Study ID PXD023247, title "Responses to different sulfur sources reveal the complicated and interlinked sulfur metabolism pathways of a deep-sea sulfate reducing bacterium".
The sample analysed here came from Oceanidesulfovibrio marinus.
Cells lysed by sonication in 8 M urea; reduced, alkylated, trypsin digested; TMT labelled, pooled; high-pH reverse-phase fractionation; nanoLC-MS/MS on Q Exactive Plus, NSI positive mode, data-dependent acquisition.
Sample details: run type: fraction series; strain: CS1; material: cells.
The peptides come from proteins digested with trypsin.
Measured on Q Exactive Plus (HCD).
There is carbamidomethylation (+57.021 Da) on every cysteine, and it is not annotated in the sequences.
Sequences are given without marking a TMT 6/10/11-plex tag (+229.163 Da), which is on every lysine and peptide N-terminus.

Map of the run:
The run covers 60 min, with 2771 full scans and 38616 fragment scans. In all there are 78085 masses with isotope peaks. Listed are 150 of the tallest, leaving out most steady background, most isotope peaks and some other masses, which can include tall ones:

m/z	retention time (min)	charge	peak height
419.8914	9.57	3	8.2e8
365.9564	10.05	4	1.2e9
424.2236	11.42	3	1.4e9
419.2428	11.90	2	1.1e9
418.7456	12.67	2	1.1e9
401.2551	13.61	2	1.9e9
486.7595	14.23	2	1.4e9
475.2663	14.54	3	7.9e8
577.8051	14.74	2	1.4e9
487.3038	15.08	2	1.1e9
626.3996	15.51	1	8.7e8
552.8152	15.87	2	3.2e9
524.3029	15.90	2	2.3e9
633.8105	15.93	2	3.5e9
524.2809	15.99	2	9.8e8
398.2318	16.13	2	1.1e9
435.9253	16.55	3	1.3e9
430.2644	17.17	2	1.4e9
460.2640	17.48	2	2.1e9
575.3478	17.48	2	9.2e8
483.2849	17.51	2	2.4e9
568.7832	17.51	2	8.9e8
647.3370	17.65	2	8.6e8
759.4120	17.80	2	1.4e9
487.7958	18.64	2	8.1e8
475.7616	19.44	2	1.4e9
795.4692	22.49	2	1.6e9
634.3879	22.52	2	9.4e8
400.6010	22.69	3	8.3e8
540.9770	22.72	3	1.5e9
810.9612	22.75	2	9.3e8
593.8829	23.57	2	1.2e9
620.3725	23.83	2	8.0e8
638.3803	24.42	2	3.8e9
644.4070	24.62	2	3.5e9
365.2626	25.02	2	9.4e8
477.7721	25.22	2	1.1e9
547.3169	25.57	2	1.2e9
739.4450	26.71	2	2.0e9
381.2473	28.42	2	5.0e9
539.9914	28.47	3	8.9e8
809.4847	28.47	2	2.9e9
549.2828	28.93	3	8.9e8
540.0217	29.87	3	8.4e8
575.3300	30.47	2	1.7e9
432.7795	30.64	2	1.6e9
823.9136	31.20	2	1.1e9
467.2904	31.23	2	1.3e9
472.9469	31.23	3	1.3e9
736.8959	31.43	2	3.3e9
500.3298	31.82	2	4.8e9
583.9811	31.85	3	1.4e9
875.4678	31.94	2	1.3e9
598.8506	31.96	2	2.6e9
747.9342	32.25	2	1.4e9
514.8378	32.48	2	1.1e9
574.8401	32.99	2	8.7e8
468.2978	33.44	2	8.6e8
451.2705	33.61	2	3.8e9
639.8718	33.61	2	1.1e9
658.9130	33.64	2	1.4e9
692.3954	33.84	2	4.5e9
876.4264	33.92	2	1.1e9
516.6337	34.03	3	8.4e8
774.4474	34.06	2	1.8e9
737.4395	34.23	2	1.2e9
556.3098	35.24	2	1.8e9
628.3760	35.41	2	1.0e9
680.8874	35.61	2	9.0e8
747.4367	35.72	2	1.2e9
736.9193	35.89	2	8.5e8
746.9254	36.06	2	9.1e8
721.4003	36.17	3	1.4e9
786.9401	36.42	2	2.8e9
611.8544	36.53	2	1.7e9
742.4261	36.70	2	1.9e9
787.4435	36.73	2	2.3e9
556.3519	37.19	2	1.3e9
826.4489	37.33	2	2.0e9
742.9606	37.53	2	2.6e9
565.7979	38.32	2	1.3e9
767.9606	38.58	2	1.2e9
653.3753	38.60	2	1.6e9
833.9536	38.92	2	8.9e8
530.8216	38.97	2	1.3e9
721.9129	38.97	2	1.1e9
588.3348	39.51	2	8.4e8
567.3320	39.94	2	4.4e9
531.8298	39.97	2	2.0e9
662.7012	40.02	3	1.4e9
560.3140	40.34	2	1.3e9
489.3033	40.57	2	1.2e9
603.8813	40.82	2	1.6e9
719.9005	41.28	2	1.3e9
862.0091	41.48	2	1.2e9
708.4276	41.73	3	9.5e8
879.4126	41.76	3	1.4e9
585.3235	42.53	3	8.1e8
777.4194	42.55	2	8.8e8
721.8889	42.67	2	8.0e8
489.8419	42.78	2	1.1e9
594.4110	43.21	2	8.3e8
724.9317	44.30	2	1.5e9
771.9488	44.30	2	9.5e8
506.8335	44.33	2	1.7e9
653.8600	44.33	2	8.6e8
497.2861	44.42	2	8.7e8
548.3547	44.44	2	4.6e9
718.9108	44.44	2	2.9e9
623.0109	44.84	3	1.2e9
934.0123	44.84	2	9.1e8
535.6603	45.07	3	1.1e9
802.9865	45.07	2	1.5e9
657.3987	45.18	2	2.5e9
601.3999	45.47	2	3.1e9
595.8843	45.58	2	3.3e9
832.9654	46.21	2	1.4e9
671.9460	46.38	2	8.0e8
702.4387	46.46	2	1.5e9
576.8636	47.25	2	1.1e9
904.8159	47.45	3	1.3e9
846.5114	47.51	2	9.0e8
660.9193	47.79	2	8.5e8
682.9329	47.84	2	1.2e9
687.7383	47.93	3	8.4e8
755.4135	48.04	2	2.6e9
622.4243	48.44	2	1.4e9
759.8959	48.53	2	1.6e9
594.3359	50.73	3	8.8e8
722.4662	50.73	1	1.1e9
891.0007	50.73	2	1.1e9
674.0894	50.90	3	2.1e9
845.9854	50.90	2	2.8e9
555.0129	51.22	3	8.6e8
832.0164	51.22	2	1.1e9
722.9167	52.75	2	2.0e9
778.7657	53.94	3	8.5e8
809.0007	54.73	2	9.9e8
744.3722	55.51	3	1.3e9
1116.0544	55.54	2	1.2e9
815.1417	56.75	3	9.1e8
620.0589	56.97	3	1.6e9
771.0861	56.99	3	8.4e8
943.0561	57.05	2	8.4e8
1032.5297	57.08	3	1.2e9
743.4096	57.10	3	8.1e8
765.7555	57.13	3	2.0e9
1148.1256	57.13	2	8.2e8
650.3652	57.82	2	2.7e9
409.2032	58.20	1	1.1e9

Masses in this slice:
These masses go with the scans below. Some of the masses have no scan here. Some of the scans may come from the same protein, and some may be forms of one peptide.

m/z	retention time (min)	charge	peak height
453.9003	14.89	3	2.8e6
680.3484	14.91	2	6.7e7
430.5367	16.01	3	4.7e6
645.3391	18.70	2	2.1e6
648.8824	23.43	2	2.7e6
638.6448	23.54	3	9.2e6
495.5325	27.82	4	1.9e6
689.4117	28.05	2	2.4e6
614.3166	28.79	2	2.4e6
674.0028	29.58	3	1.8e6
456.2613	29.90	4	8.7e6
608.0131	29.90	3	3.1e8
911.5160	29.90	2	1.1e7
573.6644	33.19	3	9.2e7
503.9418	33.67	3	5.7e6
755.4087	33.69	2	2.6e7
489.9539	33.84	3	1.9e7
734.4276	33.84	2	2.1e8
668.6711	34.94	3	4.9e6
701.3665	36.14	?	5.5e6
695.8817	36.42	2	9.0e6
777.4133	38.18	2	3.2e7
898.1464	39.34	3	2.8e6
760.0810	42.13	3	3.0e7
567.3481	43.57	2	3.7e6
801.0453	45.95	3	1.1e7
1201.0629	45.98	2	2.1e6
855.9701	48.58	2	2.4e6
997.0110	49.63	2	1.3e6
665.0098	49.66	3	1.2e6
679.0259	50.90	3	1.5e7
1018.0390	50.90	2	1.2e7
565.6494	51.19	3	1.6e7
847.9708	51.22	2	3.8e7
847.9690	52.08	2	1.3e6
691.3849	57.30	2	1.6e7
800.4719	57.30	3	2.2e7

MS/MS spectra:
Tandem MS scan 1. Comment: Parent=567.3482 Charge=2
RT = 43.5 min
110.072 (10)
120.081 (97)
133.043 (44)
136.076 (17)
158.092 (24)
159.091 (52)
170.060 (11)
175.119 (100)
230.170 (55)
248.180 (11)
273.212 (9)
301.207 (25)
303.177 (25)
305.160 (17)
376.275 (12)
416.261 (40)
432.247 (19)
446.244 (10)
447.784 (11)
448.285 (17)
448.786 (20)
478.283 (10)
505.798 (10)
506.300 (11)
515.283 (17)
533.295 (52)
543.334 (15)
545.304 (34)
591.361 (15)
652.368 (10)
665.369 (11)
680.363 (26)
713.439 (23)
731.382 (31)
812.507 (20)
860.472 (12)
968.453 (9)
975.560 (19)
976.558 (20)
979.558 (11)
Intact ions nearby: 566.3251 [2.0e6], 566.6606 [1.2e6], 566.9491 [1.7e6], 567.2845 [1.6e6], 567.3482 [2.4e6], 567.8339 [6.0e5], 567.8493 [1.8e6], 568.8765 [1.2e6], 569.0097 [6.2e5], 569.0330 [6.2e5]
Ions assigned: 175.12 y1 | 591.36 y5 | 301.21 b1 | 543.33 b3 | 713.44 b5 | 812.51 b6 | 158.09 y1-NH3 | 305.16 y2-NH3 | 273.21 a1 | 120.08 imm F | 230.17 cleaved tag
Plausible peptides: {"AIELGVFR": 0.99}
Protein: glutamate synthase (NADPH) (DQK91_01380, A0A6P1ZLD3)

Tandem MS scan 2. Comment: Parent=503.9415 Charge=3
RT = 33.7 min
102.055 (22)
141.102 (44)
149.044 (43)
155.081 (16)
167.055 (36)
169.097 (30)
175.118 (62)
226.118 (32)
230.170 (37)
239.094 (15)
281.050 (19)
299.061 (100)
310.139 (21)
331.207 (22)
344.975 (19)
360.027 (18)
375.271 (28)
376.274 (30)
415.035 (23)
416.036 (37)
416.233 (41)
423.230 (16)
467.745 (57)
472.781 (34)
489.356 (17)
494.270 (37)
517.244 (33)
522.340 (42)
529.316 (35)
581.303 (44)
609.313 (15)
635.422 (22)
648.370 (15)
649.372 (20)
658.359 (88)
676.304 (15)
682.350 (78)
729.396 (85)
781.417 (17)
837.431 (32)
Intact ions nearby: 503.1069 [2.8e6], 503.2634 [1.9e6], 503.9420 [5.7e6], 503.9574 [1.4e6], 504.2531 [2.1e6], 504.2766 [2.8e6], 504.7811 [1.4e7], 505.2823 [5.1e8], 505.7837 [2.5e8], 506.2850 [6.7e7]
Ions assigned: 175.12 y1 | 331.21 y3 | 494.27 y4 | 581.30 y5 | 682.35 y6 | 781.42 y7 | 416.23 b2 | 529.32 b3 | 658.36 b4 | 729.40 b5 | 102.06 imm E | 230.17 cleaved tag
Plausible peptides: {"ADIEAVTSYGVR": 0.99}
Protein: SLH domain-containing protein (DQK91_11995, A0A6P1ZGI0)

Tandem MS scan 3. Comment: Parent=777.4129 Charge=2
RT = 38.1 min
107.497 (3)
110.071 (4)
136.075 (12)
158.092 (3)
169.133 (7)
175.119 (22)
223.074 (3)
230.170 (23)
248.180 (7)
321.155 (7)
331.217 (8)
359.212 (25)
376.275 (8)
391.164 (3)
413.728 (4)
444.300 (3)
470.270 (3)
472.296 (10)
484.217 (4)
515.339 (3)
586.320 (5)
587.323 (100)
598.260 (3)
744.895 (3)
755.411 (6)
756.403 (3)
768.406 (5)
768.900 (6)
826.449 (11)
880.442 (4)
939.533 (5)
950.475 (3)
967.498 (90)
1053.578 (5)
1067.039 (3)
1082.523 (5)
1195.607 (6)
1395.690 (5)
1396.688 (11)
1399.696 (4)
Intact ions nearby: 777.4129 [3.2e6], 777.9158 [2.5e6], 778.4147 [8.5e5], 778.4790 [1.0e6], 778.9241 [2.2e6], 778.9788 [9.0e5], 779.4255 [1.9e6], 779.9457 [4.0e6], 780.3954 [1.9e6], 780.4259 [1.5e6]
Ions assigned: 175.12 y1 | 967.50 y8 | 1082.52 y9 | 1195.61 y10 | 359.21 b1 | 472.30 b2 | 587.32 b3 | 755.41 b5 | 826.45 b6 | 939.53 b7 | 1053.58 b8 | 158.09 y1-NH3 | 321.16 y2-NH3 | 484.22 y3-NH3 | 598.26 y4-NH3 | 950.48 y8-NH3 | 331.22 a1 | 444.30 a2 | 768.41 p-H2O++ | 768.90 p-NH3++ | 136.08 imm Y | 230.17 cleaved tag
Plausible peptides: {"ELDPAALNYYR": 0.99}
Protein: SLH domain-containing protein (DQK91_11995, A0A6P1ZGI0)

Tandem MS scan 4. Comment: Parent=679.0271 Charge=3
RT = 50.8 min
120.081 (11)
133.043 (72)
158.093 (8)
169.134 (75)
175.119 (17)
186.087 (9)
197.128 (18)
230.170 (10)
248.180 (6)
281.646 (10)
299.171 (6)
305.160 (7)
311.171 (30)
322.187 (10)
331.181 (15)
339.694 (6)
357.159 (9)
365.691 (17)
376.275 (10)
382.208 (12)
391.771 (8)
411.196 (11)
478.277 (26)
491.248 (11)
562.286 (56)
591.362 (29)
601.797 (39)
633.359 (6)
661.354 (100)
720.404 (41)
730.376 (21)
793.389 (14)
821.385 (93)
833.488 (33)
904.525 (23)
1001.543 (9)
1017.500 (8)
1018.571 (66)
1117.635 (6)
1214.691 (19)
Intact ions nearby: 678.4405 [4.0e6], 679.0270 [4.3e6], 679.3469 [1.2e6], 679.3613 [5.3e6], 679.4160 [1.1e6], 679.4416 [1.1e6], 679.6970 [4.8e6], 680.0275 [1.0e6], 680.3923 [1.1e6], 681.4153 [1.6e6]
Ions assigned: 175.12 y1 | 322.19 y2 | 478.28 y4 | 591.36 y5 | 720.40 y6 | 833.49 y7 | 904.53 y8 | 1018.57 y9 | 1117.64 y10 | 1214.69 y11 | 491.25 b2 | 562.29 b3 | 661.35 b4 | 821.39 b5 | 1017.50 b7 | 158.09 y1-NH3 | 305.16 y2-NH3 | 1001.54 y9-NH3 | 633.36 a4 | 793.39 a5 | 169.13 int PV-CO | 186.09 int NA | 197.13 int PV | 299.17 int NAI | 311.17 int PVN | 357.16 int VCP | 382.21 int PVNA | 120.08 imm F | 133.04 imm C(cam) | 230.17 cleaved tag
Plausible peptides: {"CTAVCPVNAIELGVFR": 0.99}
Protein: glutamate synthase (NADPH) (DQK91_01380, A0A6P1ZLD3)

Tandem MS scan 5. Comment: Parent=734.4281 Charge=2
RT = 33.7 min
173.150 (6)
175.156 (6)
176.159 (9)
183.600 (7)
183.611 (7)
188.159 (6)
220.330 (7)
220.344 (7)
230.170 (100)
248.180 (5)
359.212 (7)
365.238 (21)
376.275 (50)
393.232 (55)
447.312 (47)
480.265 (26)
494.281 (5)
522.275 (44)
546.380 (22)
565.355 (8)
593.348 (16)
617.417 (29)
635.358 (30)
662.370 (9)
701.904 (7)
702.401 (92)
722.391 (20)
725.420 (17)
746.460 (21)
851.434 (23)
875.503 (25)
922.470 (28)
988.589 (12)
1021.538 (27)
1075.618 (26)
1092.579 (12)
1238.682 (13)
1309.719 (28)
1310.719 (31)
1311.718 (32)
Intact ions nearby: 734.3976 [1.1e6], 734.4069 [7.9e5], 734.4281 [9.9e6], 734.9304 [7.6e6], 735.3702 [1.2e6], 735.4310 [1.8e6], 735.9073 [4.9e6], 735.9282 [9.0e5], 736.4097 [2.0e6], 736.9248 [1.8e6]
Ions assigned: 376.28 y1 | 447.31 y2 | 546.38 y3 | 617.42 y4 | 746.46 y5 | 875.50 y6 | 988.59 y7 | 1075.62 y8 | 393.23 b1 | 480.27 b2 | 593.35 b3 | 722.39 b4 | 851.43 b5 | 922.47 b6 | 1021.54 b7 | 1092.58 b8 | 365.24 a1 | 565.36 a3 | 725.42 p-H2O++ | 230.17 cleaved tag
Plausible peptides: {"YSIEEAVAK": 0.99}
Protein: glutamate synthase (NADPH) (DQK91_01380, A0A6P1ZLD3)

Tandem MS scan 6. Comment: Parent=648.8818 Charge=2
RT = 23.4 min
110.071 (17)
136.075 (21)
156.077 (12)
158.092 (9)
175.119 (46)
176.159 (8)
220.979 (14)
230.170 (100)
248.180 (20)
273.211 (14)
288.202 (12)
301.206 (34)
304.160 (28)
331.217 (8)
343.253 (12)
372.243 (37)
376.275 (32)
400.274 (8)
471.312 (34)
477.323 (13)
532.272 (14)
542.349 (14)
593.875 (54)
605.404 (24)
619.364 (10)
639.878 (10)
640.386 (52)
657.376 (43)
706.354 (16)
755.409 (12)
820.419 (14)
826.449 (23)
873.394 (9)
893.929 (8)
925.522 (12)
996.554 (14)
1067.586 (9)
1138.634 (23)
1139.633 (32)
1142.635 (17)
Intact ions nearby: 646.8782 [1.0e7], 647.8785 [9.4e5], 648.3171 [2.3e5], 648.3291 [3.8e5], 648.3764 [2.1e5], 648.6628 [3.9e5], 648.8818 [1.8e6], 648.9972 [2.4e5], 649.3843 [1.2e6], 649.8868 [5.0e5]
Ions assigned: 376.28 y1 | 477.32 y2 | 640.39 y3 | 755.41 y4 | 826.45 y5 | 925.52 y6 | 996.55 y7 | 301.21 b1 | 372.24 b2 | 471.31 b3 | 542.35 b4 | 657.38 b5 | 273.21 a1 | 639.88 p-H2O++ | 136.08 imm Y | 230.17 cleaved tag
Plausible peptides: {"AAVADYTK": 0.99}
Protein: Tetratricopeptide repeat protein (E8L03_18175, A0ABX6NJ96)

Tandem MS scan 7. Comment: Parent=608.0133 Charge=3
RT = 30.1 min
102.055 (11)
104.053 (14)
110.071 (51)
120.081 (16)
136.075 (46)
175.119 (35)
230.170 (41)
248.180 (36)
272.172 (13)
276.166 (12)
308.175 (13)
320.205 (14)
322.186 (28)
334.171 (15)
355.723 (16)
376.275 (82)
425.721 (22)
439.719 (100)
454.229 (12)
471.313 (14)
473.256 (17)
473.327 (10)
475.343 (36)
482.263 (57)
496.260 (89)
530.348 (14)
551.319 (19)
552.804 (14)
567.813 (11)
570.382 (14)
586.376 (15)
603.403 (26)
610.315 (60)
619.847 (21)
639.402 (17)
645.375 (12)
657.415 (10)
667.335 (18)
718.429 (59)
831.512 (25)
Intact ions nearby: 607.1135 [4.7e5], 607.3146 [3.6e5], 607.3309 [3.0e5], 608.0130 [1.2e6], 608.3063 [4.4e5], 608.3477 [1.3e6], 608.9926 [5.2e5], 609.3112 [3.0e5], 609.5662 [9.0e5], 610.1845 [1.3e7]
Ions assigned: 376.28 y1 | 475.34 y2 | 603.40 y3 | 718.43 y4 | 831.51 y5 | 473.26 b2 | 610.32 b3 | 667.34 b4 | 334.17 b4++ | 439.72 b6++ | 496.26 b7++ | 552.80 b8++ | 586.38 y3-NH3 | 102.06 imm E | 110.07 imm H | 230.17 cleaved tag
Plausible peptides: {"NEHGPNLLDQVK": 0.99}
Protein: glutamate synthase (NADPH) (DQK91_01380, A0A6P1ZLD3)

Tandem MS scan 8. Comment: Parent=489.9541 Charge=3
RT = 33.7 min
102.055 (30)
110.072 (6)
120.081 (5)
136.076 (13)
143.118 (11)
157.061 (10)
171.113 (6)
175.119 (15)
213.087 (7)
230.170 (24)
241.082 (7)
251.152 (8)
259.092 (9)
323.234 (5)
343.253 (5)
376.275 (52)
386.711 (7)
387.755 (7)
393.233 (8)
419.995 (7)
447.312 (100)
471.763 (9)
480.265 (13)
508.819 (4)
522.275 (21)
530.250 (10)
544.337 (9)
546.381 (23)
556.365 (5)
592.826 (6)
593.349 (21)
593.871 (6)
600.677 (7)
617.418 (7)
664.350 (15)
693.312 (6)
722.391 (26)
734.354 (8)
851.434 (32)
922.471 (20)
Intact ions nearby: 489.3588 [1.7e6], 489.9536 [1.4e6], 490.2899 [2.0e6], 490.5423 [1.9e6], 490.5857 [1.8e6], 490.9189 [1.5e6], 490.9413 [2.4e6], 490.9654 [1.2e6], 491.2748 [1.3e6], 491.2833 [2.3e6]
Same neutral mass as scan 5, at another charge and at about the same time. Shared peaks include that scan's b3, b4, b5, b6, y1, y2, y3 and y4.
Ions assigned: 376.28 y1 | 447.31 y2 | 546.38 y3 | 617.42 y4 | 393.23 b1 | 480.27 b2 | 593.35 b3 | 722.39 b4 | 851.43 b5 | 922.47 b6 | 143.12 int AV-CO | 171.11 int AV | 241.08 int EE-H2O | 259.09 int EE | 102.06 imm E | 136.08 imm Y | 230.17 cleaved tag
Plausible peptides: {"YSIEEAVAK": 0.99}
Protein: glutamate synthase (NADPH) (DQK91_01380, A0A6P1ZLD3)

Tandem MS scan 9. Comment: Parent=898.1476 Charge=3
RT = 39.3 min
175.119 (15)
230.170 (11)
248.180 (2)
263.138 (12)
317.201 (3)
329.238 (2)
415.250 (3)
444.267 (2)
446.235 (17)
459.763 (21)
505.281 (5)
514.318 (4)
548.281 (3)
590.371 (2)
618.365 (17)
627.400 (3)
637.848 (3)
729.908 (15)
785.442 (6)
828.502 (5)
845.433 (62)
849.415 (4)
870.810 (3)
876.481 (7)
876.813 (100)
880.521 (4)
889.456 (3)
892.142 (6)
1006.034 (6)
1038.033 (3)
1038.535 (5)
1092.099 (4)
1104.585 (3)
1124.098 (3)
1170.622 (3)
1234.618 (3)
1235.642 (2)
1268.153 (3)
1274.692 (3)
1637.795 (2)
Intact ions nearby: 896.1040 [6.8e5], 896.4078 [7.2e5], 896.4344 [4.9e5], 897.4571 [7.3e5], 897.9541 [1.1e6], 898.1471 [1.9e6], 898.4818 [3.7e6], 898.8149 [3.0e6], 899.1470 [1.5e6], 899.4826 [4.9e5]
Ions assigned: 175.12 y1 | 446.24 y4 | 459.76 y6++ | 1104.59 y8 | 1274.69 y10 | 637.85 y10++ | 729.91 y12++ | 1038.03 y18++ | 317.20 b1 | 505.28 b3 | 618.37 b4 | 828.50 b6 | 1234.62 b10 | 1124.10 b18++ | 1006.03 y18-CH4SO++ | 1170.62 b10-CH4SO | 590.37 a4 | 876.81 p-CH4SO+++ | 892.14 p-H2O+++ | 230.17 cleaved tag | 1038.54 y18++ isotope
Plausible peptides: {"STSLPIGM[Oxidation]SDALGIADKDAAER": 0.90}
Protein: glutamate synthase (NADPH) (DQK91_01380, A0A6P1ZLD3)

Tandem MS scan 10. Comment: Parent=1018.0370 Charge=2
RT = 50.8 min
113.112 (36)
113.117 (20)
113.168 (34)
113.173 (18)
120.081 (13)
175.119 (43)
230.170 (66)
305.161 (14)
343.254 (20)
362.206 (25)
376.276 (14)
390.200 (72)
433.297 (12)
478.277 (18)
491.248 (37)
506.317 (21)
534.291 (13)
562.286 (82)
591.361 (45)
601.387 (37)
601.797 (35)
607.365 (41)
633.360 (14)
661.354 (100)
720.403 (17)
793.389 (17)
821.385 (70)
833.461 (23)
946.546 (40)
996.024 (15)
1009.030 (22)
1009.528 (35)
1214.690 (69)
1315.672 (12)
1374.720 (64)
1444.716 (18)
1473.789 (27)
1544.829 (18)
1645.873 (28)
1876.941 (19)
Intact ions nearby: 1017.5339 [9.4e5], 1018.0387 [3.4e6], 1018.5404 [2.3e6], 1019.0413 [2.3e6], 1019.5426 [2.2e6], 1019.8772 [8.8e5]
Same neutral mass as scan 4, at another charge and at about the same time. Recurring here: that scan's b3, b4, b5, y1, y4, y5, y6 and y11.
Ions assigned: 175.12 y1 | 478.28 y4 | 591.36 y5 | 720.40 y6 | 1214.69 y11 | 1374.72 y12 | 1473.79 y13 | 1544.83 y14 | 1645.87 y15 | 390.20 b1 | 491.25 b2 | 562.29 b3 | 661.35 b4 | 821.39 b5 | 1315.67 b10 | 1444.72 b11 | 305.16 y2-NH3 | 362.21 a1 | 534.29 a3 | 633.36 a4 | 793.39 a5 | 1009.03 p-H2O++ | 1009.53 p-NH3++ | 120.08 imm F | 230.17 cleaved tag
Plausible peptides: {"CTAVCPVNAIELGVFR": 0.99}
Protein: glutamate synthase (NADPH) (DQK91_01380, A0A6P1ZLD3)

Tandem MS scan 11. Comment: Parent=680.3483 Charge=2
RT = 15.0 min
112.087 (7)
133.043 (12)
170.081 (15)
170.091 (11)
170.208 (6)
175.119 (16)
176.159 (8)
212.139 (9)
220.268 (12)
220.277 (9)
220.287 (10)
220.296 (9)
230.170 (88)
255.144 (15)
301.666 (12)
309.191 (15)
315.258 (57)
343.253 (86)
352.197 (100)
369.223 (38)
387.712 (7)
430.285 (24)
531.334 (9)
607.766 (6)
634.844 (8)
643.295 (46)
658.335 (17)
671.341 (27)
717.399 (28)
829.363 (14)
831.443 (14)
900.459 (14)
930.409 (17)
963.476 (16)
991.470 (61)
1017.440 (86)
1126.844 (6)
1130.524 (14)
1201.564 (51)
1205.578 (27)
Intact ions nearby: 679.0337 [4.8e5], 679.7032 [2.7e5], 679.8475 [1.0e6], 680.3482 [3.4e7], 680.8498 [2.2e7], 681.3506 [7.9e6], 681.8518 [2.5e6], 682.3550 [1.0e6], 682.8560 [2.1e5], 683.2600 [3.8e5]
Ions assigned: 175.12 y1 | 369.22 y3 | 643.30 y6 | 829.36 y8 | 930.41 y9 | 1017.44 y10 | 343.25 b1 | 430.29 b2 | 531.33 b3 | 717.40 b5 | 831.44 b7 | 991.47 b8 | 255.14 y2-NH3 | 352.20 y3-NH3 | 315.26 a1 | 963.48 a8 | 671.34 p-H2O++ | 112.09 imm R-NH3 | 133.04 imm C(cam) | 230.17 cleaved tag
Plausible peptides: {"ISTGEGGCPPR": 0.99}
Protein: glutamate synthase (NADPH) (DQK91_01380, A0A6P1ZLD3)

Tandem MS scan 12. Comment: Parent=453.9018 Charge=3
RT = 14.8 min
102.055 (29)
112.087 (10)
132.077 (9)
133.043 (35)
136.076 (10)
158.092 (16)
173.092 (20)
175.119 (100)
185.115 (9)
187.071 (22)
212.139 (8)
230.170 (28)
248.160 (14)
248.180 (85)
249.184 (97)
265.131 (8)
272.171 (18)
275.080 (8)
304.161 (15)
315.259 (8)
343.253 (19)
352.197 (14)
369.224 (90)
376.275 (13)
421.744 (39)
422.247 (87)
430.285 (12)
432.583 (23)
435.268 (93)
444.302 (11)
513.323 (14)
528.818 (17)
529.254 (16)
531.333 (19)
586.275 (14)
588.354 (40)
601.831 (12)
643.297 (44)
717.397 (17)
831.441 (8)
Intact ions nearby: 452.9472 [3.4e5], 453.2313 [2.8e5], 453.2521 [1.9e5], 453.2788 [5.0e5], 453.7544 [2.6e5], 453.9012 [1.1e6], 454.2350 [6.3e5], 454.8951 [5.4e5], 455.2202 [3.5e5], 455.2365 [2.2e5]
Same neutral mass as scan 11, at another charge and at about the same time. Recurring here: scan 11's b1, b2, b3, b5, b7, y1, y3 and y6.
Ions assigned: 175.12 y1 | 272.17 y2 | 369.22 y3 | 185.12 y3++ | 529.25 y4 | 265.13 y4++ | 586.28 y5 | 643.30 y6 | 343.25 b1 | 430.29 b2 | 531.33 b3 | 588.35 b4 | 717.40 b5 | 831.44 b7 | 158.09 y1-NH3 | 352.20 y3-NH3 | 513.32 b3-H2O | 315.26 a1 | 187.07 int GE | 275.08 int GGC | 102.06 imm E | 112.09 imm R-NH3 | 133.04 imm C(cam) | 230.17 cleaved tag
Plausible peptides: {"ISTGEGGCPPR": 0.99}
Protein: glutamate synthase (NADPH) (DQK91_01380, A0A6P1ZLD3)

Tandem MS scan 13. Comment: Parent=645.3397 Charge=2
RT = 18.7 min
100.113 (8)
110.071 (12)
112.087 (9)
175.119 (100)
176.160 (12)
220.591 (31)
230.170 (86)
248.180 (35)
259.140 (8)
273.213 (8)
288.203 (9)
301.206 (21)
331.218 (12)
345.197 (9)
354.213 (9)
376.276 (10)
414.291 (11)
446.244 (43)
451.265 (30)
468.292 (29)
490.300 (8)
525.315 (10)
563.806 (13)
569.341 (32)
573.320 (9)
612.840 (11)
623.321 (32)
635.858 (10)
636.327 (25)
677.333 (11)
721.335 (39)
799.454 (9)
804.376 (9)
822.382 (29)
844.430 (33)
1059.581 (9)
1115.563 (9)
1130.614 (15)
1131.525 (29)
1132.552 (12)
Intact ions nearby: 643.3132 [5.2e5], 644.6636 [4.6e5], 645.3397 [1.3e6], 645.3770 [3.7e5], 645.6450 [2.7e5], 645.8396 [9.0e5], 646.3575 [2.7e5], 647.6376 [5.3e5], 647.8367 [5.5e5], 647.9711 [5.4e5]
Ions assigned: 175.12 y1 | 468.29 y4 | 569.34 y5 | 844.43 y7 | 331.22 b1 | 446.24 b2 | 721.34 b4 | 822.38 b5 | 1115.56 b8 | 354.21 y3-NH3 | 451.27 y4-NH3 | 804.38 b5-H2O | 636.33 p-H2O++ | 112.09 imm R-NH3 | 230.17 cleaved tag
Plausible peptides: {"TDGW[Dioxidation]TPPVR": 0.85}
Protein: glutamate synthase (NADPH) (DQK91_01380, A0A6P1ZLD3)

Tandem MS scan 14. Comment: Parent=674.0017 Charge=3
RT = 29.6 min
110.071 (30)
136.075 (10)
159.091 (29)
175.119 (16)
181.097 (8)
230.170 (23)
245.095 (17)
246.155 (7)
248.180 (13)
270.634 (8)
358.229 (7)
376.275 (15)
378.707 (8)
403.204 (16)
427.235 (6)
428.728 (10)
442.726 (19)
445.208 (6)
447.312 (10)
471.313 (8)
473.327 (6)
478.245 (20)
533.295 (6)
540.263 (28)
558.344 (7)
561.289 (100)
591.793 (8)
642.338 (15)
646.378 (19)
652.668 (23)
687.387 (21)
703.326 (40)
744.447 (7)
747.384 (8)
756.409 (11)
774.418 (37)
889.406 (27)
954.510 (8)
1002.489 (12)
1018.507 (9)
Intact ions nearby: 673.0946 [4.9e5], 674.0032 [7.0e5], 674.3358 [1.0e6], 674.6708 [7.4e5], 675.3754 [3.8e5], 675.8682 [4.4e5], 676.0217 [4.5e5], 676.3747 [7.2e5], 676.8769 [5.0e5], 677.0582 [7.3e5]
Ions assigned: 175.12 y1 | 403.20 y3 | 540.26 y4 | 270.63 y4++ | 703.33 y5 | 889.41 y6 | 445.21 y6++ | 1002.49 y7 | 358.23 b1 | 471.31 b2 | 558.34 b3 | 687.39 b4 | 774.42 b5 | 1018.51 b7 | 756.41 b5-H2O | 954.51 b7-CH4SO | 652.67 p-CH4SO+++ | 245.10 int PM[Oxidation] | 110.07 imm H | 136.08 imm Y | 159.09 imm W | 230.17 cleaved tag
Plausible peptides: {"QLSESPM[Oxidation]LWYHNNR": 0.99}
Protein: glutamate synthase (NADPH) (DQK91_01380, A0A6P1ZLD3)

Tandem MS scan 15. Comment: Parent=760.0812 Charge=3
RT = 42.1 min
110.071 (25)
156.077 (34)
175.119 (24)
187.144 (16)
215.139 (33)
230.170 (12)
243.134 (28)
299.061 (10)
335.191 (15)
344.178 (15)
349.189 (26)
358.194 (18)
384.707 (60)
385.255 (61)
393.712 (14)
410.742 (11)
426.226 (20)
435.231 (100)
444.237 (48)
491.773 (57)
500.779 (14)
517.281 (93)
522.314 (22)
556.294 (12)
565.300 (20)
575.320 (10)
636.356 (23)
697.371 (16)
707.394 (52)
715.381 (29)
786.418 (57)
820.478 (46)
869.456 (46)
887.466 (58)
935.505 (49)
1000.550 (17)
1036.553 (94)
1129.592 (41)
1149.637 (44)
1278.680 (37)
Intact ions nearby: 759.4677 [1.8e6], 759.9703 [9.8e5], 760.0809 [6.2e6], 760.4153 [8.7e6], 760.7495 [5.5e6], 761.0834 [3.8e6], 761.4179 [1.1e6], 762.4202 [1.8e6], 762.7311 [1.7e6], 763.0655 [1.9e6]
Ions assigned: 175.12 y1 | 385.26 y3 | 522.31 y4 | 636.36 y5 | 707.39 y6 | 820.48 y7 | 410.74 y7++ | 935.51 y8 | 1036.55 y9 | 1149.64 y10 | 575.32 y10++ | 1278.68 y11 | 517.28 b3 | 715.38 b5 | 786.42 b6 | 887.47 b7 | 1000.55 b8 | 1129.59 b9 | 697.37 b5-H2O | 869.46 b7-H2O | 187.14 int TL-CO | 215.14 int TL | 243.13 int LE | 110.07 imm H | 230.17 cleaved tag
Plausible peptides: {"TADPTATLEITDIANHPLR": 0.99}
Protein: SLH domain-containing protein (DQK91_11995, A0A6P1ZGI0)

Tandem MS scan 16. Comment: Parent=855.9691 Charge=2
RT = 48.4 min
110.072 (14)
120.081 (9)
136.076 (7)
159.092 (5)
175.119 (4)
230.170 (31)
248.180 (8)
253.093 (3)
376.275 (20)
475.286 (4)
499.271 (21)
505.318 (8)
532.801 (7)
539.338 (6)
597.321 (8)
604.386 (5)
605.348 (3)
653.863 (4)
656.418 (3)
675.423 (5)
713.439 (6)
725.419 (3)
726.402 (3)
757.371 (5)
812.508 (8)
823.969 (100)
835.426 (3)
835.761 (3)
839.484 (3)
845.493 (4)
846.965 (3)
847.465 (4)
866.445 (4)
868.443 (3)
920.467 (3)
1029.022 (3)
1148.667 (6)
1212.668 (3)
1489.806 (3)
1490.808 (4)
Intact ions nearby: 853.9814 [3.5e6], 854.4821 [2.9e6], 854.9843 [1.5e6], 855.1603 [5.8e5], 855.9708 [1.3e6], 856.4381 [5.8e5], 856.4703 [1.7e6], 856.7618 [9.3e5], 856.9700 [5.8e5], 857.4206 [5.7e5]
Ions assigned: 376.28 y1 | 539.34 y2 | 725.42 y3 | 1212.67 y8 | 499.27 b3 | 726.40 b6 | 839.48 b7 | 1148.67 y8-CH4SO | 823.97 p-CH4SO++ | 846.97 p-H2O++ | 847.47 p-NH3++ | 136.08 imm Y | 159.09 imm W | 230.17 cleaved tag
Plausible peptides: {"PGDGGLLM[Oxidation]WYK": 0.99}
Protein: glutamate synthase (NADPH) (DQK91_01380, A0A6P1ZLD3)

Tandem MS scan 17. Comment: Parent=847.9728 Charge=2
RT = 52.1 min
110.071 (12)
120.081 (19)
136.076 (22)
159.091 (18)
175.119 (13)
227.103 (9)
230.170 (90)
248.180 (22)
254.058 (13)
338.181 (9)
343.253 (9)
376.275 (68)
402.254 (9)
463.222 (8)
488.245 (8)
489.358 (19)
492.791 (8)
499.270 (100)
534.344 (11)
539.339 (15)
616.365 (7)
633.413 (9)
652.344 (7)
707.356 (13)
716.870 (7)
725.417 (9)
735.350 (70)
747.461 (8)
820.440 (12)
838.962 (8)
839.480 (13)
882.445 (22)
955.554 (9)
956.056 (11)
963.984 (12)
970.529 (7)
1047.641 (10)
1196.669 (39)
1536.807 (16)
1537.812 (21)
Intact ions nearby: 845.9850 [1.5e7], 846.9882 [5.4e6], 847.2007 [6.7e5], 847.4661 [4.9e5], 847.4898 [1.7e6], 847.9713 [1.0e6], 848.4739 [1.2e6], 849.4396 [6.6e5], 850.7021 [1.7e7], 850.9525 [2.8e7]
Against scan 16, this peptide measures about 15.99 Da lighter. Shared peaks include scan 16's b3, b7, y1, y2 and y3. Moved by the same mass: scan 16's y8 to 1196.67.
Ions assigned: 376.28 y1 | 539.34 y2 | 725.42 y3 | 1196.67 y8 | 499.27 b3 | 839.48 b7 | 970.53 b8 | 838.96 p-H2O++ | 136.08 imm Y | 159.09 imm W | 230.17 cleaved tag
Plausible peptides: {"PGDGGLLMWYK": 0.99}
Protein: glutamate synthase (NADPH) (DQK91_01380, A0A6P1ZLD3)

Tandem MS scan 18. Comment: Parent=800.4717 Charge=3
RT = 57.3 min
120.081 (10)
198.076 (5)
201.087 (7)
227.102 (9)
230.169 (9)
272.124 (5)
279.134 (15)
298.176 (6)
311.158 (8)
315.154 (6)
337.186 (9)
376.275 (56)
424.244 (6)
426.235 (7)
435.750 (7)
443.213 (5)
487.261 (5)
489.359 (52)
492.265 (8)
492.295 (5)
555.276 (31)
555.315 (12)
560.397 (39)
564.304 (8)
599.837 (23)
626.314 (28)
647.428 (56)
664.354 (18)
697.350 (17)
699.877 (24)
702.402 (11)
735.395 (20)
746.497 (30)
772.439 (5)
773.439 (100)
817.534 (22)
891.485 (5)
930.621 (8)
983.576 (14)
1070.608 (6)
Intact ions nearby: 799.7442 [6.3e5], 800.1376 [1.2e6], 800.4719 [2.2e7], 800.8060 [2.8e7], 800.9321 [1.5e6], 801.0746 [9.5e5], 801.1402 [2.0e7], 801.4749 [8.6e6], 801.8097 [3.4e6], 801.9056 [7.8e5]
Ions assigned: 376.28 y1 | 489.36 y2 | 560.40 y3 | 647.43 y4 | 746.50 y5 | 817.53 y6 | 930.62 y7 | 492.27 b2 | 702.40 b4 | 773.44 b5 | 983.58 b7 | 1070.61 b8 | 201.09 int AE | 272.12 int AEA | 298.18 int PLS | 426.24 int PLSGA | 555.28 int PLSGAE | 120.08 imm F | 230.17 cleaved tag
Plausible peptides: {"FDPLAPLSGAEAALAVSALK": 0.99}
Protein: SLH domain-containing protein (DQK91_11995, A0A6P1ZGI0)

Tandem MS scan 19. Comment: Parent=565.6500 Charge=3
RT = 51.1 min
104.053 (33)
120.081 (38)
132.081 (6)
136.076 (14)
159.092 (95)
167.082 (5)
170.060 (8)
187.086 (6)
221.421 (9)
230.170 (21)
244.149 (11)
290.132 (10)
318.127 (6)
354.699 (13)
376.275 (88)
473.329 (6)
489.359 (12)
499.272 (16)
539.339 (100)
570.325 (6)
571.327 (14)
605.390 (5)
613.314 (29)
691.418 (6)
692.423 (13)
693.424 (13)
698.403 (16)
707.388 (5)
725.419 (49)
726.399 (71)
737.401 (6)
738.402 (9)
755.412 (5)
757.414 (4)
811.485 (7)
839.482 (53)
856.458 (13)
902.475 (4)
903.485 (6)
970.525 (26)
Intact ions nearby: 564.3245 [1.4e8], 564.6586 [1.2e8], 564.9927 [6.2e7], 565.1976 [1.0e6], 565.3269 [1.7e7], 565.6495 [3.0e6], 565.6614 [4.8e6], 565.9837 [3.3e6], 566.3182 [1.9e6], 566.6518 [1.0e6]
Same neutral mass as scan 17, at another charge. Shared peaks include that scan's b3, b7, b8, y1, y2 and y3.
Ions assigned: 376.28 y1 | 539.34 y2 | 725.42 y3 | 856.46 y4 | 570.33 y7++ | 499.27 b3 | 613.31 b5 | 726.40 b6 | 839.48 b7 | 970.53 b8 | 354.70 y3-NH3++ | 698.40 a6 | 811.49 a7 | 290.13 int MW-CO | 318.13 int MW | 104.05 imm M | 136.08 imm Y | 159.09 imm W | 230.17 cleaved tag
Plausible peptides: {"PGDGGLLMWYK": 0.99}
Protein: glutamate synthase (NADPH) (DQK91_01380, A0A6P1ZLD3)

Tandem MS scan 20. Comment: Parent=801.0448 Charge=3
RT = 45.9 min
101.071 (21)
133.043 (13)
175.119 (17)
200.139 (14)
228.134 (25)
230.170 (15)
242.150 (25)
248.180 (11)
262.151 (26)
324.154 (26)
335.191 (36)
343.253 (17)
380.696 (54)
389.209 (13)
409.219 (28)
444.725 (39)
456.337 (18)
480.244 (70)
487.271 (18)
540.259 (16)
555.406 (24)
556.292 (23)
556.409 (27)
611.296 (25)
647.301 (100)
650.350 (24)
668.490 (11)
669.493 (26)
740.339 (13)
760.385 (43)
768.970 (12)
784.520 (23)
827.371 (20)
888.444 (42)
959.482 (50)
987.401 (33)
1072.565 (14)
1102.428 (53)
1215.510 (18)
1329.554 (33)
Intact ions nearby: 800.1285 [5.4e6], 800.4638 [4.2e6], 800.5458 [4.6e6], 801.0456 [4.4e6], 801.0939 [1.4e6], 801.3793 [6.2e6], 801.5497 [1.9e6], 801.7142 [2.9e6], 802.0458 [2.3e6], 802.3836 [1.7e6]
Ions assigned: 175.12 y1 | 262.15 y2 | 409.22 y3 | 540.26 y4 | 611.30 y5 | 740.34 y6 | 827.37 y7 | 987.40 y8 | 1102.43 y9 | 1215.51 y10 | 1329.55 y11 | 487.27 b3 | 647.30 b4 | 760.39 b5 | 888.44 b6 | 959.48 b7 | 1072.57 b8 | 200.14 int LN-CO | 228.13 int LN | 242.15 int LQ | 101.07 imm Q | 133.04 imm C(cam) | 230.17 cleaved tag
Plausible peptides: {"GEACLQALNLDCSEAMFSR": 0.99}
Protein: SLH domain-containing protein (DQK91_11995, A0A6P1ZGI0)

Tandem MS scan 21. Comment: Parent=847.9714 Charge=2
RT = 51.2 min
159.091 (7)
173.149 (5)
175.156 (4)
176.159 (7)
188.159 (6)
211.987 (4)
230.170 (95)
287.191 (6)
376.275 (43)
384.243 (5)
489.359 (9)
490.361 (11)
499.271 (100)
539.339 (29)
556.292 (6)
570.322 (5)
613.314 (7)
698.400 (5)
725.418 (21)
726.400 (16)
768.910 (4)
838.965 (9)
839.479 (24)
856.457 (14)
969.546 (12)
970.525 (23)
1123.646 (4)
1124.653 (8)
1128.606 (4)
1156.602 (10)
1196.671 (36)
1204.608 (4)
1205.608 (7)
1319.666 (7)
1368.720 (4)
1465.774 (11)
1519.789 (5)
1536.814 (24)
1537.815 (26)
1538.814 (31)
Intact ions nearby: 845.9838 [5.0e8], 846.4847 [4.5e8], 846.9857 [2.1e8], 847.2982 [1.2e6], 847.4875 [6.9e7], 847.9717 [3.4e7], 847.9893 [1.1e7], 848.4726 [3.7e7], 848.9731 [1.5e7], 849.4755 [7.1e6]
The same neutral mass as scan 19, in a different charge state and at about the same time. Shared peaks include that scan's b6, b7, b8, y1, y2, y3, y4 and y7++.
Ions assigned: 376.28 y1 | 539.34 y2 | 725.42 y3 | 856.46 y4 | 969.55 y5 | 570.32 y7++ | 1196.67 y8 | 1368.72 y10 | 384.24 b2 | 499.27 b3 | 556.29 b4 | 613.31 b5 | 726.40 b6 | 839.48 b7 | 970.53 b8 | 1156.60 b9 | 1319.67 b10 | 698.40 a6 | 1128.61 a9 | 838.97 p-H2O++ | 159.09 imm W | 230.17 cleaved tag
Plausible peptides: {"PGDGGLLMWYK": 0.99}
Protein: glutamate synthase (NADPH) (DQK91_01380, A0A6P1ZLD3)

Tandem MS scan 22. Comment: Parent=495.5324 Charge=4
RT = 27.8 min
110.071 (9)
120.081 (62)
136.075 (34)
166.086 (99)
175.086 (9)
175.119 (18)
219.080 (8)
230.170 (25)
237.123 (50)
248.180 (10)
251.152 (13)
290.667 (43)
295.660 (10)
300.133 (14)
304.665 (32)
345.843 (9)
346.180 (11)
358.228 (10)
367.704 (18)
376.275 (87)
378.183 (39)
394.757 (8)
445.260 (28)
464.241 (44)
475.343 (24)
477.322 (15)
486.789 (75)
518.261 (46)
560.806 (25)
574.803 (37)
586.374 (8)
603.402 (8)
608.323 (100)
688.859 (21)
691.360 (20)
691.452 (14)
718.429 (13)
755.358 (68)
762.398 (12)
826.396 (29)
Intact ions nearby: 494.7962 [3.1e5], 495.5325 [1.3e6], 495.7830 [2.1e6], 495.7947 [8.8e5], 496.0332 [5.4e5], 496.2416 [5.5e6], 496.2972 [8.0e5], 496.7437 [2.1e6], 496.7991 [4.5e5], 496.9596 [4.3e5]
Relative to scan 7, this peptide measures about 157.08 Da heavier. Recurring here: scan 7's y1, y2, y3 and y4. Moved by the same mass, divided by the ion's charge: that scan's b6++ to 518.26 (b7++ here), b7++ to 574.80 (b8++ here).
Ions assigned: 376.28 y1 | 475.34 y2 | 603.40 y3 | 718.43 y4 | 251.15 b2++ | 518.26 b7++ | 345.84 b7+++ | 574.80 b8++ | 688.86 b10++ | 586.37 y3-NH3 | 110.07 imm H | 230.17 cleaved tag | 346.18 b7+++ isotope
Plausible peptides: {"RN[Deamidated]EHGPNLLDQVK": 0.85, "RNEHGPN[Deamidated]LLDQVK": 0.10}
Too few site-determining ions to place the modification firmly.
Protein: glutamate synthase (NADPH) (DQK91_01380, A0A6P1ZLD3)

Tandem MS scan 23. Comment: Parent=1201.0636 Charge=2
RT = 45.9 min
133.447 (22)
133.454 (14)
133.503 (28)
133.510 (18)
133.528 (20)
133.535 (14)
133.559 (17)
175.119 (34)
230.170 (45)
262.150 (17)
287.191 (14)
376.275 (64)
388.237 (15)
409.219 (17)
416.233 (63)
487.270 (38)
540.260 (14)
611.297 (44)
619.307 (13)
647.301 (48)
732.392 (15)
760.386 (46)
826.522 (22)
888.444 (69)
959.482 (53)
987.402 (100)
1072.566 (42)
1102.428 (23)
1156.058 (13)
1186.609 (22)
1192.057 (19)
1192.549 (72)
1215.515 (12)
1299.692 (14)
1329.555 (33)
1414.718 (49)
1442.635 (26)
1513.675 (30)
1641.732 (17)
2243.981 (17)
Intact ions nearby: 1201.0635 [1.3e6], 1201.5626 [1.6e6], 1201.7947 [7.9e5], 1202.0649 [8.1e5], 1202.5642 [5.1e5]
The same neutral mass as scan 20, in a different charge state and at about the same time. The peaks in common include that scan's y2, y3, y4, y5, y8, y9, y10 and y11.
Ions assigned: 175.12 y1 | 262.15 y2 | 409.22 y3 | 540.26 y4 | 611.30 y5 | 987.40 y8 | 1102.43 y9 | 1215.52 y10 | 1329.56 y11 | 1442.64 y12 | 1513.68 y13 | 1641.73 y14 | 287.19 b1 | 416.23 b2 | 487.27 b3 | 647.30 b4 | 760.39 b5 | 888.44 b6 | 959.48 b7 | 1072.57 b8 | 1186.61 b9 | 1299.69 b10 | 1414.72 b11 | 388.24 a2 | 619.31 a4 | 732.39 a5 | 1192.06 p-H2O++ | 1192.55 p-NH3++ | 230.17 cleaved tag
Plausible peptides: {"GEACLQALNLDCSEAMFSR": 0.99}
Protein: SLH domain-containing protein (DQK91_11995, A0A6P1ZGI0)

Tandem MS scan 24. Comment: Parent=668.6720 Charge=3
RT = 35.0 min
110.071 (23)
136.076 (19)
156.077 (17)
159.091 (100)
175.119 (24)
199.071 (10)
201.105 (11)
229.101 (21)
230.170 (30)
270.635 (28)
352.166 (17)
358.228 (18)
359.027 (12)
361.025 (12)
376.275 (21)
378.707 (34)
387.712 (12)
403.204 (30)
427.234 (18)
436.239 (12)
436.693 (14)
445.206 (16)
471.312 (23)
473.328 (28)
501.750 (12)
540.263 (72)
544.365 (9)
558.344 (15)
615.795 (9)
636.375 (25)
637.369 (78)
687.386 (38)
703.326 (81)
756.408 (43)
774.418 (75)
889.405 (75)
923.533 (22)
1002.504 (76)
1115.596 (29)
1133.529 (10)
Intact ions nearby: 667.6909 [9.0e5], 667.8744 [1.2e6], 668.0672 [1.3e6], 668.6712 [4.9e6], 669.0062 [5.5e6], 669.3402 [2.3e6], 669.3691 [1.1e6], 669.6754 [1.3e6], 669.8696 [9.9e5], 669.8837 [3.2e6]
Against scan 14, this peptide measures about 15.99 Da lighter. Shared peaks include that scan's b5, y1, y3, y4, y4++, y5, y6 and y6++. Shifted by that mass: that scan's b7 to 1002.50.
Ions assigned: 175.12 y1 | 403.20 y3 | 540.26 y4 | 270.64 y4++ | 703.33 y5 | 352.17 y5++ | 889.41 y6 | 445.21 y6++ | 501.75 y7++ | 1133.53 y8 | 615.80 y9++ | 358.23 b1 | 471.31 b2 | 558.34 b3 | 687.39 b4 | 774.42 b5 | 1002.50 b7 | 1115.60 b8 | 436.69 y6-NH3++ | 756.41 b5-H2O | 201.11 int PM-CO | 229.10 int PM | 110.07 imm H | 136.08 imm Y | 159.09 imm W | 230.17 cleaved tag
Plausible peptides: {"QLSESPMLWYHNNR": 0.99}
Protein: glutamate synthase (NADPH) (DQK91_01380, A0A6P1ZLD3)

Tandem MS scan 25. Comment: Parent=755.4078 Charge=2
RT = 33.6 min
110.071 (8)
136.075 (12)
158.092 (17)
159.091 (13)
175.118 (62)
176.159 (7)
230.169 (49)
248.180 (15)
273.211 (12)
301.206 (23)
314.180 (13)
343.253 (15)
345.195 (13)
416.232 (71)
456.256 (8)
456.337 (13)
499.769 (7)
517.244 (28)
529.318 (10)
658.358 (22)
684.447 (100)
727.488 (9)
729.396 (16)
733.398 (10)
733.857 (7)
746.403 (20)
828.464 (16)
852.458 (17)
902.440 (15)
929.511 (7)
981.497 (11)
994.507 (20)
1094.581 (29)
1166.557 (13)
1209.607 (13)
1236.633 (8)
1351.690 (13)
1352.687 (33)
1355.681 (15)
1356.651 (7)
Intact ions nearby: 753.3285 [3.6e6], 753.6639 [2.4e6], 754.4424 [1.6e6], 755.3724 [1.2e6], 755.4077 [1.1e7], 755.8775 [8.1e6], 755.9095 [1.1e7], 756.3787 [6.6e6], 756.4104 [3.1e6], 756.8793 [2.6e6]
Same neutral mass as scan 2, in a different charge state and at about the same time. Recurring here: that scan's b2, b3, b4, b5 and y1.
Ions assigned: 175.12 y1 | 852.46 y8 | 981.50 y9 | 1094.58 y10 | 1209.61 y11 | 301.21 b1 | 416.23 b2 | 529.32 b3 | 658.36 b4 | 729.40 b5 | 828.46 b6 | 929.51 b7 | 1236.63 b10 | 158.09 y1-NH3 | 314.18 y3-NH3 | 273.21 a1 | 746.40 p-H2O++ | 136.08 imm Y | 230.17 cleaved tag
Plausible peptides: {"ADIEAVTSYGVR": 0.99}
Protein: SLH domain-containing protein (DQK91_11995, A0A6P1ZGI0)
Probably mixed in: DGDVTGQWFTR [z=2] - 517.24 b3 | 902.44 b7 | 994.51 y8 | 1166.56 y10

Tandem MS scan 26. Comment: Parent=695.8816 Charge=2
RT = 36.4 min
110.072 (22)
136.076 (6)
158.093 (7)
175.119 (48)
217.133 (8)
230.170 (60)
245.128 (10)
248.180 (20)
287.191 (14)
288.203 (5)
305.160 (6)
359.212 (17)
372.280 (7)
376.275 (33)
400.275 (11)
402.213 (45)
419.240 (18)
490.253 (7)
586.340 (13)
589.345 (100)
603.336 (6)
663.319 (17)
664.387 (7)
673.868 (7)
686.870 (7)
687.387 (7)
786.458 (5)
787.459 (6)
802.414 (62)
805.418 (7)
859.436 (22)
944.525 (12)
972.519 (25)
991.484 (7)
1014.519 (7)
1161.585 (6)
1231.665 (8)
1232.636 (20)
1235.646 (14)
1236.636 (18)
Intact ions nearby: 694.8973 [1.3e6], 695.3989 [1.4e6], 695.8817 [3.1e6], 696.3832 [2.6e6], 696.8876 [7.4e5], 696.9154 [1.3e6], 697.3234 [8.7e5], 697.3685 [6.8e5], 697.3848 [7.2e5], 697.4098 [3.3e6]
Ions assigned: 175.12 y1 | 419.24 y3 | 589.35 y5 | 805.42 y7 | 991.48 y9 | 287.19 b1 | 400.28 b2 | 586.34 b4 | 687.39 b5 | 802.41 b6 | 859.44 b7 | 972.52 b8 | 158.09 y1-NH3 | 305.16 y2-NH3 | 402.21 y3-NH3 | 372.28 a2 | 944.53 a8 | 686.87 p-H2O++ | 217.13 int PF-CO | 245.13 int PF | 230.17 cleaved tag
Plausible peptides: {"GLGETDGIPFR": 0.99}
Protein: Calcineurin-like phosphoesterase domain-containing protein (DQK91_11770, A0A6P1ZGD6)

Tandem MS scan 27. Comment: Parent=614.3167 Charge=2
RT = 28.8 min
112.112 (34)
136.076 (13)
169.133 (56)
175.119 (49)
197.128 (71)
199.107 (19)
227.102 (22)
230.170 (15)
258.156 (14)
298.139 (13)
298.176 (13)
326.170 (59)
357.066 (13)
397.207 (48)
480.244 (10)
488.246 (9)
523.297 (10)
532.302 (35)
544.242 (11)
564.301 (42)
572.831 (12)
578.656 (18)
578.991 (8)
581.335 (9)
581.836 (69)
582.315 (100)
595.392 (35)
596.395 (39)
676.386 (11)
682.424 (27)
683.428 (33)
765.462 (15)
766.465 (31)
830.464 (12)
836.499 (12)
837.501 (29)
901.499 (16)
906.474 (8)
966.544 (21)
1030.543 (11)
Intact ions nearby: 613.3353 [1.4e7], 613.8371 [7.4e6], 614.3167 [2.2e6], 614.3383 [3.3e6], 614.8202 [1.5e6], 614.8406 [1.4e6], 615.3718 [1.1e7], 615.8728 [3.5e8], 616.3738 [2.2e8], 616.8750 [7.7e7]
Ions assigned: 175.12 y1 | 676.39 b4 | 906.47 b6 | 258.16 y2-CH4SO | 488.25 y4-CH4SO | 582.32 p-CH4SO++ | 230.17 cleaved tag
Plausible peptides: {"LAFDTEM[Oxidation]R": 0.55}
Protein: glutamate synthase (NADPH) (DQK91_01380, A0A6P1ZLD3), if the peptide is right

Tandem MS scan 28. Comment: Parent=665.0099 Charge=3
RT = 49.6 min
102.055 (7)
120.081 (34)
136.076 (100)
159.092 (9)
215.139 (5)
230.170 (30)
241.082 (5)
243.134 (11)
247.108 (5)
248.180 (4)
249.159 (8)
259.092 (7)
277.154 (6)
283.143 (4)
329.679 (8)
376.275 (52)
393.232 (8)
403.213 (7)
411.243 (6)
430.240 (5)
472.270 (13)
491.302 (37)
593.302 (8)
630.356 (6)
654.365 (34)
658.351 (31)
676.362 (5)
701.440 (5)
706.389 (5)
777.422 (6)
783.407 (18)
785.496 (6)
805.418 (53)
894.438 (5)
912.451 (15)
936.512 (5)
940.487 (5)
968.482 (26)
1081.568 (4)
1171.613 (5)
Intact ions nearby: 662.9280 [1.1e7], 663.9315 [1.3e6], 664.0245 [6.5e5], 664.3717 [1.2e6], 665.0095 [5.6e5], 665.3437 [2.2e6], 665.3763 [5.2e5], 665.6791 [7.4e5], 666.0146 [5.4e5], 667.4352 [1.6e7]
Ions assigned: 376.28 y1 | 491.30 y2 | 654.37 y3 | 783.41 y4 | 912.45 y5 | 472.27 b3 | 658.35 b4 | 805.42 b5 | 968.48 b6 | 1081.57 b7 | 894.44 y5-H2O | 630.36 a4 | 777.42 a5 | 940.49 a6 | 215.14 int LE-CO | 241.08 int EE-H2O | 243.13 int LE | 249.16 int YL-CO | 259.09 int EE | 277.15 int YL | 102.06 imm E | 120.08 imm F | 136.08 imm Y | 159.09 imm W | 230.17 cleaved tag
Plausible peptides: {"GNAWFYLEEYDK": 0.99}
Protein: Tetratricopeptide repeat protein (E8L03_18175, A0ABX6NJ96)

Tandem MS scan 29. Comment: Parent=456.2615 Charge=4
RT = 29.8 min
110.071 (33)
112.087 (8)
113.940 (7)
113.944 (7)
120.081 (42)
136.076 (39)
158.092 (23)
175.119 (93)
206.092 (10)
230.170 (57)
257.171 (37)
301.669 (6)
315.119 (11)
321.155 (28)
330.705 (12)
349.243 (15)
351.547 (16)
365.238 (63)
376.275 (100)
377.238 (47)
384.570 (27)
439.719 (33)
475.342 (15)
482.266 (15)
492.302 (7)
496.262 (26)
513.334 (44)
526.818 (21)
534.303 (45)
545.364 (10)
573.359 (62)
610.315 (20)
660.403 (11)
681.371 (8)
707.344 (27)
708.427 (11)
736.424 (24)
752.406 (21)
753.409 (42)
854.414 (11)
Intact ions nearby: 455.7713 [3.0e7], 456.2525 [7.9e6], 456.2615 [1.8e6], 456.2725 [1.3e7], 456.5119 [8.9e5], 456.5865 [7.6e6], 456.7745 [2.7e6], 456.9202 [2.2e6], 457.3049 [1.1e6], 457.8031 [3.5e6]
Same neutral mass as scan 7, at another charge and at about the same time. Shared peaks include that scan's b3, b6++, b7++, y1 and y2.
Ions assigned: 376.28 y1 | 475.34 y2 | 610.32 b3 | 439.72 b6++ | 496.26 b7++ | 110.07 imm H | 230.17 cleaved tag
Plausible peptides: {"NEHGPNLLDQVK": 0.90}
Protein: glutamate synthase (NADPH) (DQK91_01380, A0A6P1ZLD3)

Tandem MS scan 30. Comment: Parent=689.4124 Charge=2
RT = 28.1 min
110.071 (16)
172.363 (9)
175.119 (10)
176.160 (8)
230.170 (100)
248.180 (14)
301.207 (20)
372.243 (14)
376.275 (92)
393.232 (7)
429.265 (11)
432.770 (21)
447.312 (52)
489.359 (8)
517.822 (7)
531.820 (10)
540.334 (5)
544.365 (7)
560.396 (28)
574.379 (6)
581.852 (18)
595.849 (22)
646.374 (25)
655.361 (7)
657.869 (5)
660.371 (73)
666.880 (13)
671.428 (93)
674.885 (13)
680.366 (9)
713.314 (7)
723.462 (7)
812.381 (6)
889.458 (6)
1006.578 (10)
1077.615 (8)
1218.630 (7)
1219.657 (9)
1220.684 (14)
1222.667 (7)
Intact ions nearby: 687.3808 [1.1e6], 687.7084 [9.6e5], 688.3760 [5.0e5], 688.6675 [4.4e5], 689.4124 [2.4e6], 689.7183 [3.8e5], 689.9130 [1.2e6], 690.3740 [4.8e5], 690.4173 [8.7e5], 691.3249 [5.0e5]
Ions assigned: 376.28 y1 | 489.36 y2 | 560.40 y3 | 723.46 y4 | 1006.58 y7 | 1077.62 y8 | 301.21 b1 | 372.24 b2 | 429.27 b3 | 655.36 b5 | 889.46 b7 | 230.17 cleaved tag
Plausible peptides: {"AAGPEYAIK": 0.99}
Protein: Tetratricopeptide repeat protein (E8L03_18175, A0ABX6NJ96)

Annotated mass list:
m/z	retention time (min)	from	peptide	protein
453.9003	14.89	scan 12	ISTGEGGCPPR	glutamate synthase (NADPH) (A0A6P1ZLD3)
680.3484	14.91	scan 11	ISTGEGGCPPR	glutamate synthase (NADPH) (A0A6P1ZLD3)
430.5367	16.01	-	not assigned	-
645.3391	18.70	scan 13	TDGW[Dioxidation]TPPVR	glutamate synthase (NADPH) (A0A6P1ZLD3)
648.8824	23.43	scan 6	AAVADYTK	Tetratricopeptide repeat protein (A0ABX6NJ96)
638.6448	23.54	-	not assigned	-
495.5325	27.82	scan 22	RN[Deamidated]EHGPNLLDQVK (site uncertain)	glutamate synthase (NADPH) (A0A6P1ZLD3)
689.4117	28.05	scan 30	AAGPEYAIK	Tetratricopeptide repeat protein (A0ABX6NJ96)
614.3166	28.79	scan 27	LAFDTEM[Oxidation]R (uncertain)	glutamate synthase (NADPH) (A0A6P1ZLD3), if the peptide is right
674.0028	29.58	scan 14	QLSESPM[Oxidation]LWYHNNR	glutamate synthase (NADPH) (A0A6P1ZLD3)
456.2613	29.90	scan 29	NEHGPNLLDQVK	glutamate synthase (NADPH) (A0A6P1ZLD3)
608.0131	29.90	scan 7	NEHGPNLLDQVK	glutamate synthase (NADPH) (A0A6P1ZLD3)
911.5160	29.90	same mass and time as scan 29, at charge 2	NEHGPNLLDQVK	glutamate synthase (NADPH) (A0A6P1ZLD3)
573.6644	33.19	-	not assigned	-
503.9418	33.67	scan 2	ADIEAVTSYGVR	SLH domain-containing protein (A0A6P1ZGI0)
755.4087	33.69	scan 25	ADIEAVTSYGVR	SLH domain-containing protein (A0A6P1ZGI0)
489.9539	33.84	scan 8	YSIEEAVAK	glutamate synthase (NADPH) (A0A6P1ZLD3)
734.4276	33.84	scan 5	YSIEEAVAK	glutamate synthase (NADPH) (A0A6P1ZLD3)
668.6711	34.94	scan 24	QLSESPMLWYHNNR	glutamate synthase (NADPH) (A0A6P1ZLD3)
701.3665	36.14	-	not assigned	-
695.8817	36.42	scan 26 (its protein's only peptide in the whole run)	GLGETDGIPFR	Calcineurin-like phosphoesterase domain-containing protein (A0A6P1ZGD6) (rests on one peptide)
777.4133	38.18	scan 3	ELDPAALNYYR	SLH domain-containing protein (A0A6P1ZGI0)
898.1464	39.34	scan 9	STSLPIGM[Oxidation]SDALGIADKDAAER	glutamate synthase (NADPH) (A0A6P1ZLD3)
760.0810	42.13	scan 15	TADPTATLEITDIANHPLR	SLH domain-containing protein (A0A6P1ZGI0)
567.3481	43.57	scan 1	AIELGVFR	glutamate synthase (NADPH) (A0A6P1ZLD3)
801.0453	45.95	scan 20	GEACLQALNLDCSEAMFSR	SLH domain-containing protein (A0A6P1ZGI0)
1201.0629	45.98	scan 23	GEACLQALNLDCSEAMFSR	SLH domain-containing protein (A0A6P1ZGI0)
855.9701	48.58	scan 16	PGDGGLLM[Oxidation]WYK	glutamate synthase (NADPH) (A0A6P1ZLD3)
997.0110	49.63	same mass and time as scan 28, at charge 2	GNAWFYLEEYDK	Tetratricopeptide repeat protein (A0ABX6NJ96)
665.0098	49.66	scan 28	GNAWFYLEEYDK	Tetratricopeptide repeat protein (A0ABX6NJ96)
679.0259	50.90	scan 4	CTAVCPVNAIELGVFR	glutamate synthase (NADPH) (A0A6P1ZLD3)
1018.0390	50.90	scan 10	CTAVCPVNAIELGVFR	glutamate synthase (NADPH) (A0A6P1ZLD3)
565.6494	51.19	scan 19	PGDGGLLMWYK	glutamate synthase (NADPH) (A0A6P1ZLD3)
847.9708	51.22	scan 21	PGDGGLLMWYK	glutamate synthase (NADPH) (A0A6P1ZLD3)
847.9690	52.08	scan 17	PGDGGLLMWYK	glutamate synthase (NADPH) (A0A6P1ZLD3)
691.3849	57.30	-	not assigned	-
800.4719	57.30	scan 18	FDPLAPLSGAEAALAVSALK	SLH domain-containing protein (A0A6P1ZGI0)

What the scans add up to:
- Scans 1, 4, 5, 7, 8, 9, 10, 11, 12, 13, 14, 16, 17, 19, 21, 22, 24 and 29: 10 peptides of glutamate synthase (NADPH) (DQK91_01380, A0A6P1ZLD3). These scans cover residues 34-49, 102-115, 126-138, 178-186, 226-236, 284-294, 321-329 and 517-538 of its 545 residues. Scan 27 may belong here too.
- Scans 2, 3, 15, 18, 20, 23 and 25: 5 peptides of SLH domain-containing protein (DQK91_11995, A0A6P1ZGI0). These scans cover residues 150-179, 257-287 and 367-386 of its 392 residues.
- Scans 6, 28 and 30: 3 peptides of Tetratricopeptide repeat protein (E8L03_18175, A0ABX6NJ96). These scans cover residues 97-108, 202-210 and 279-286 of its 378 residues.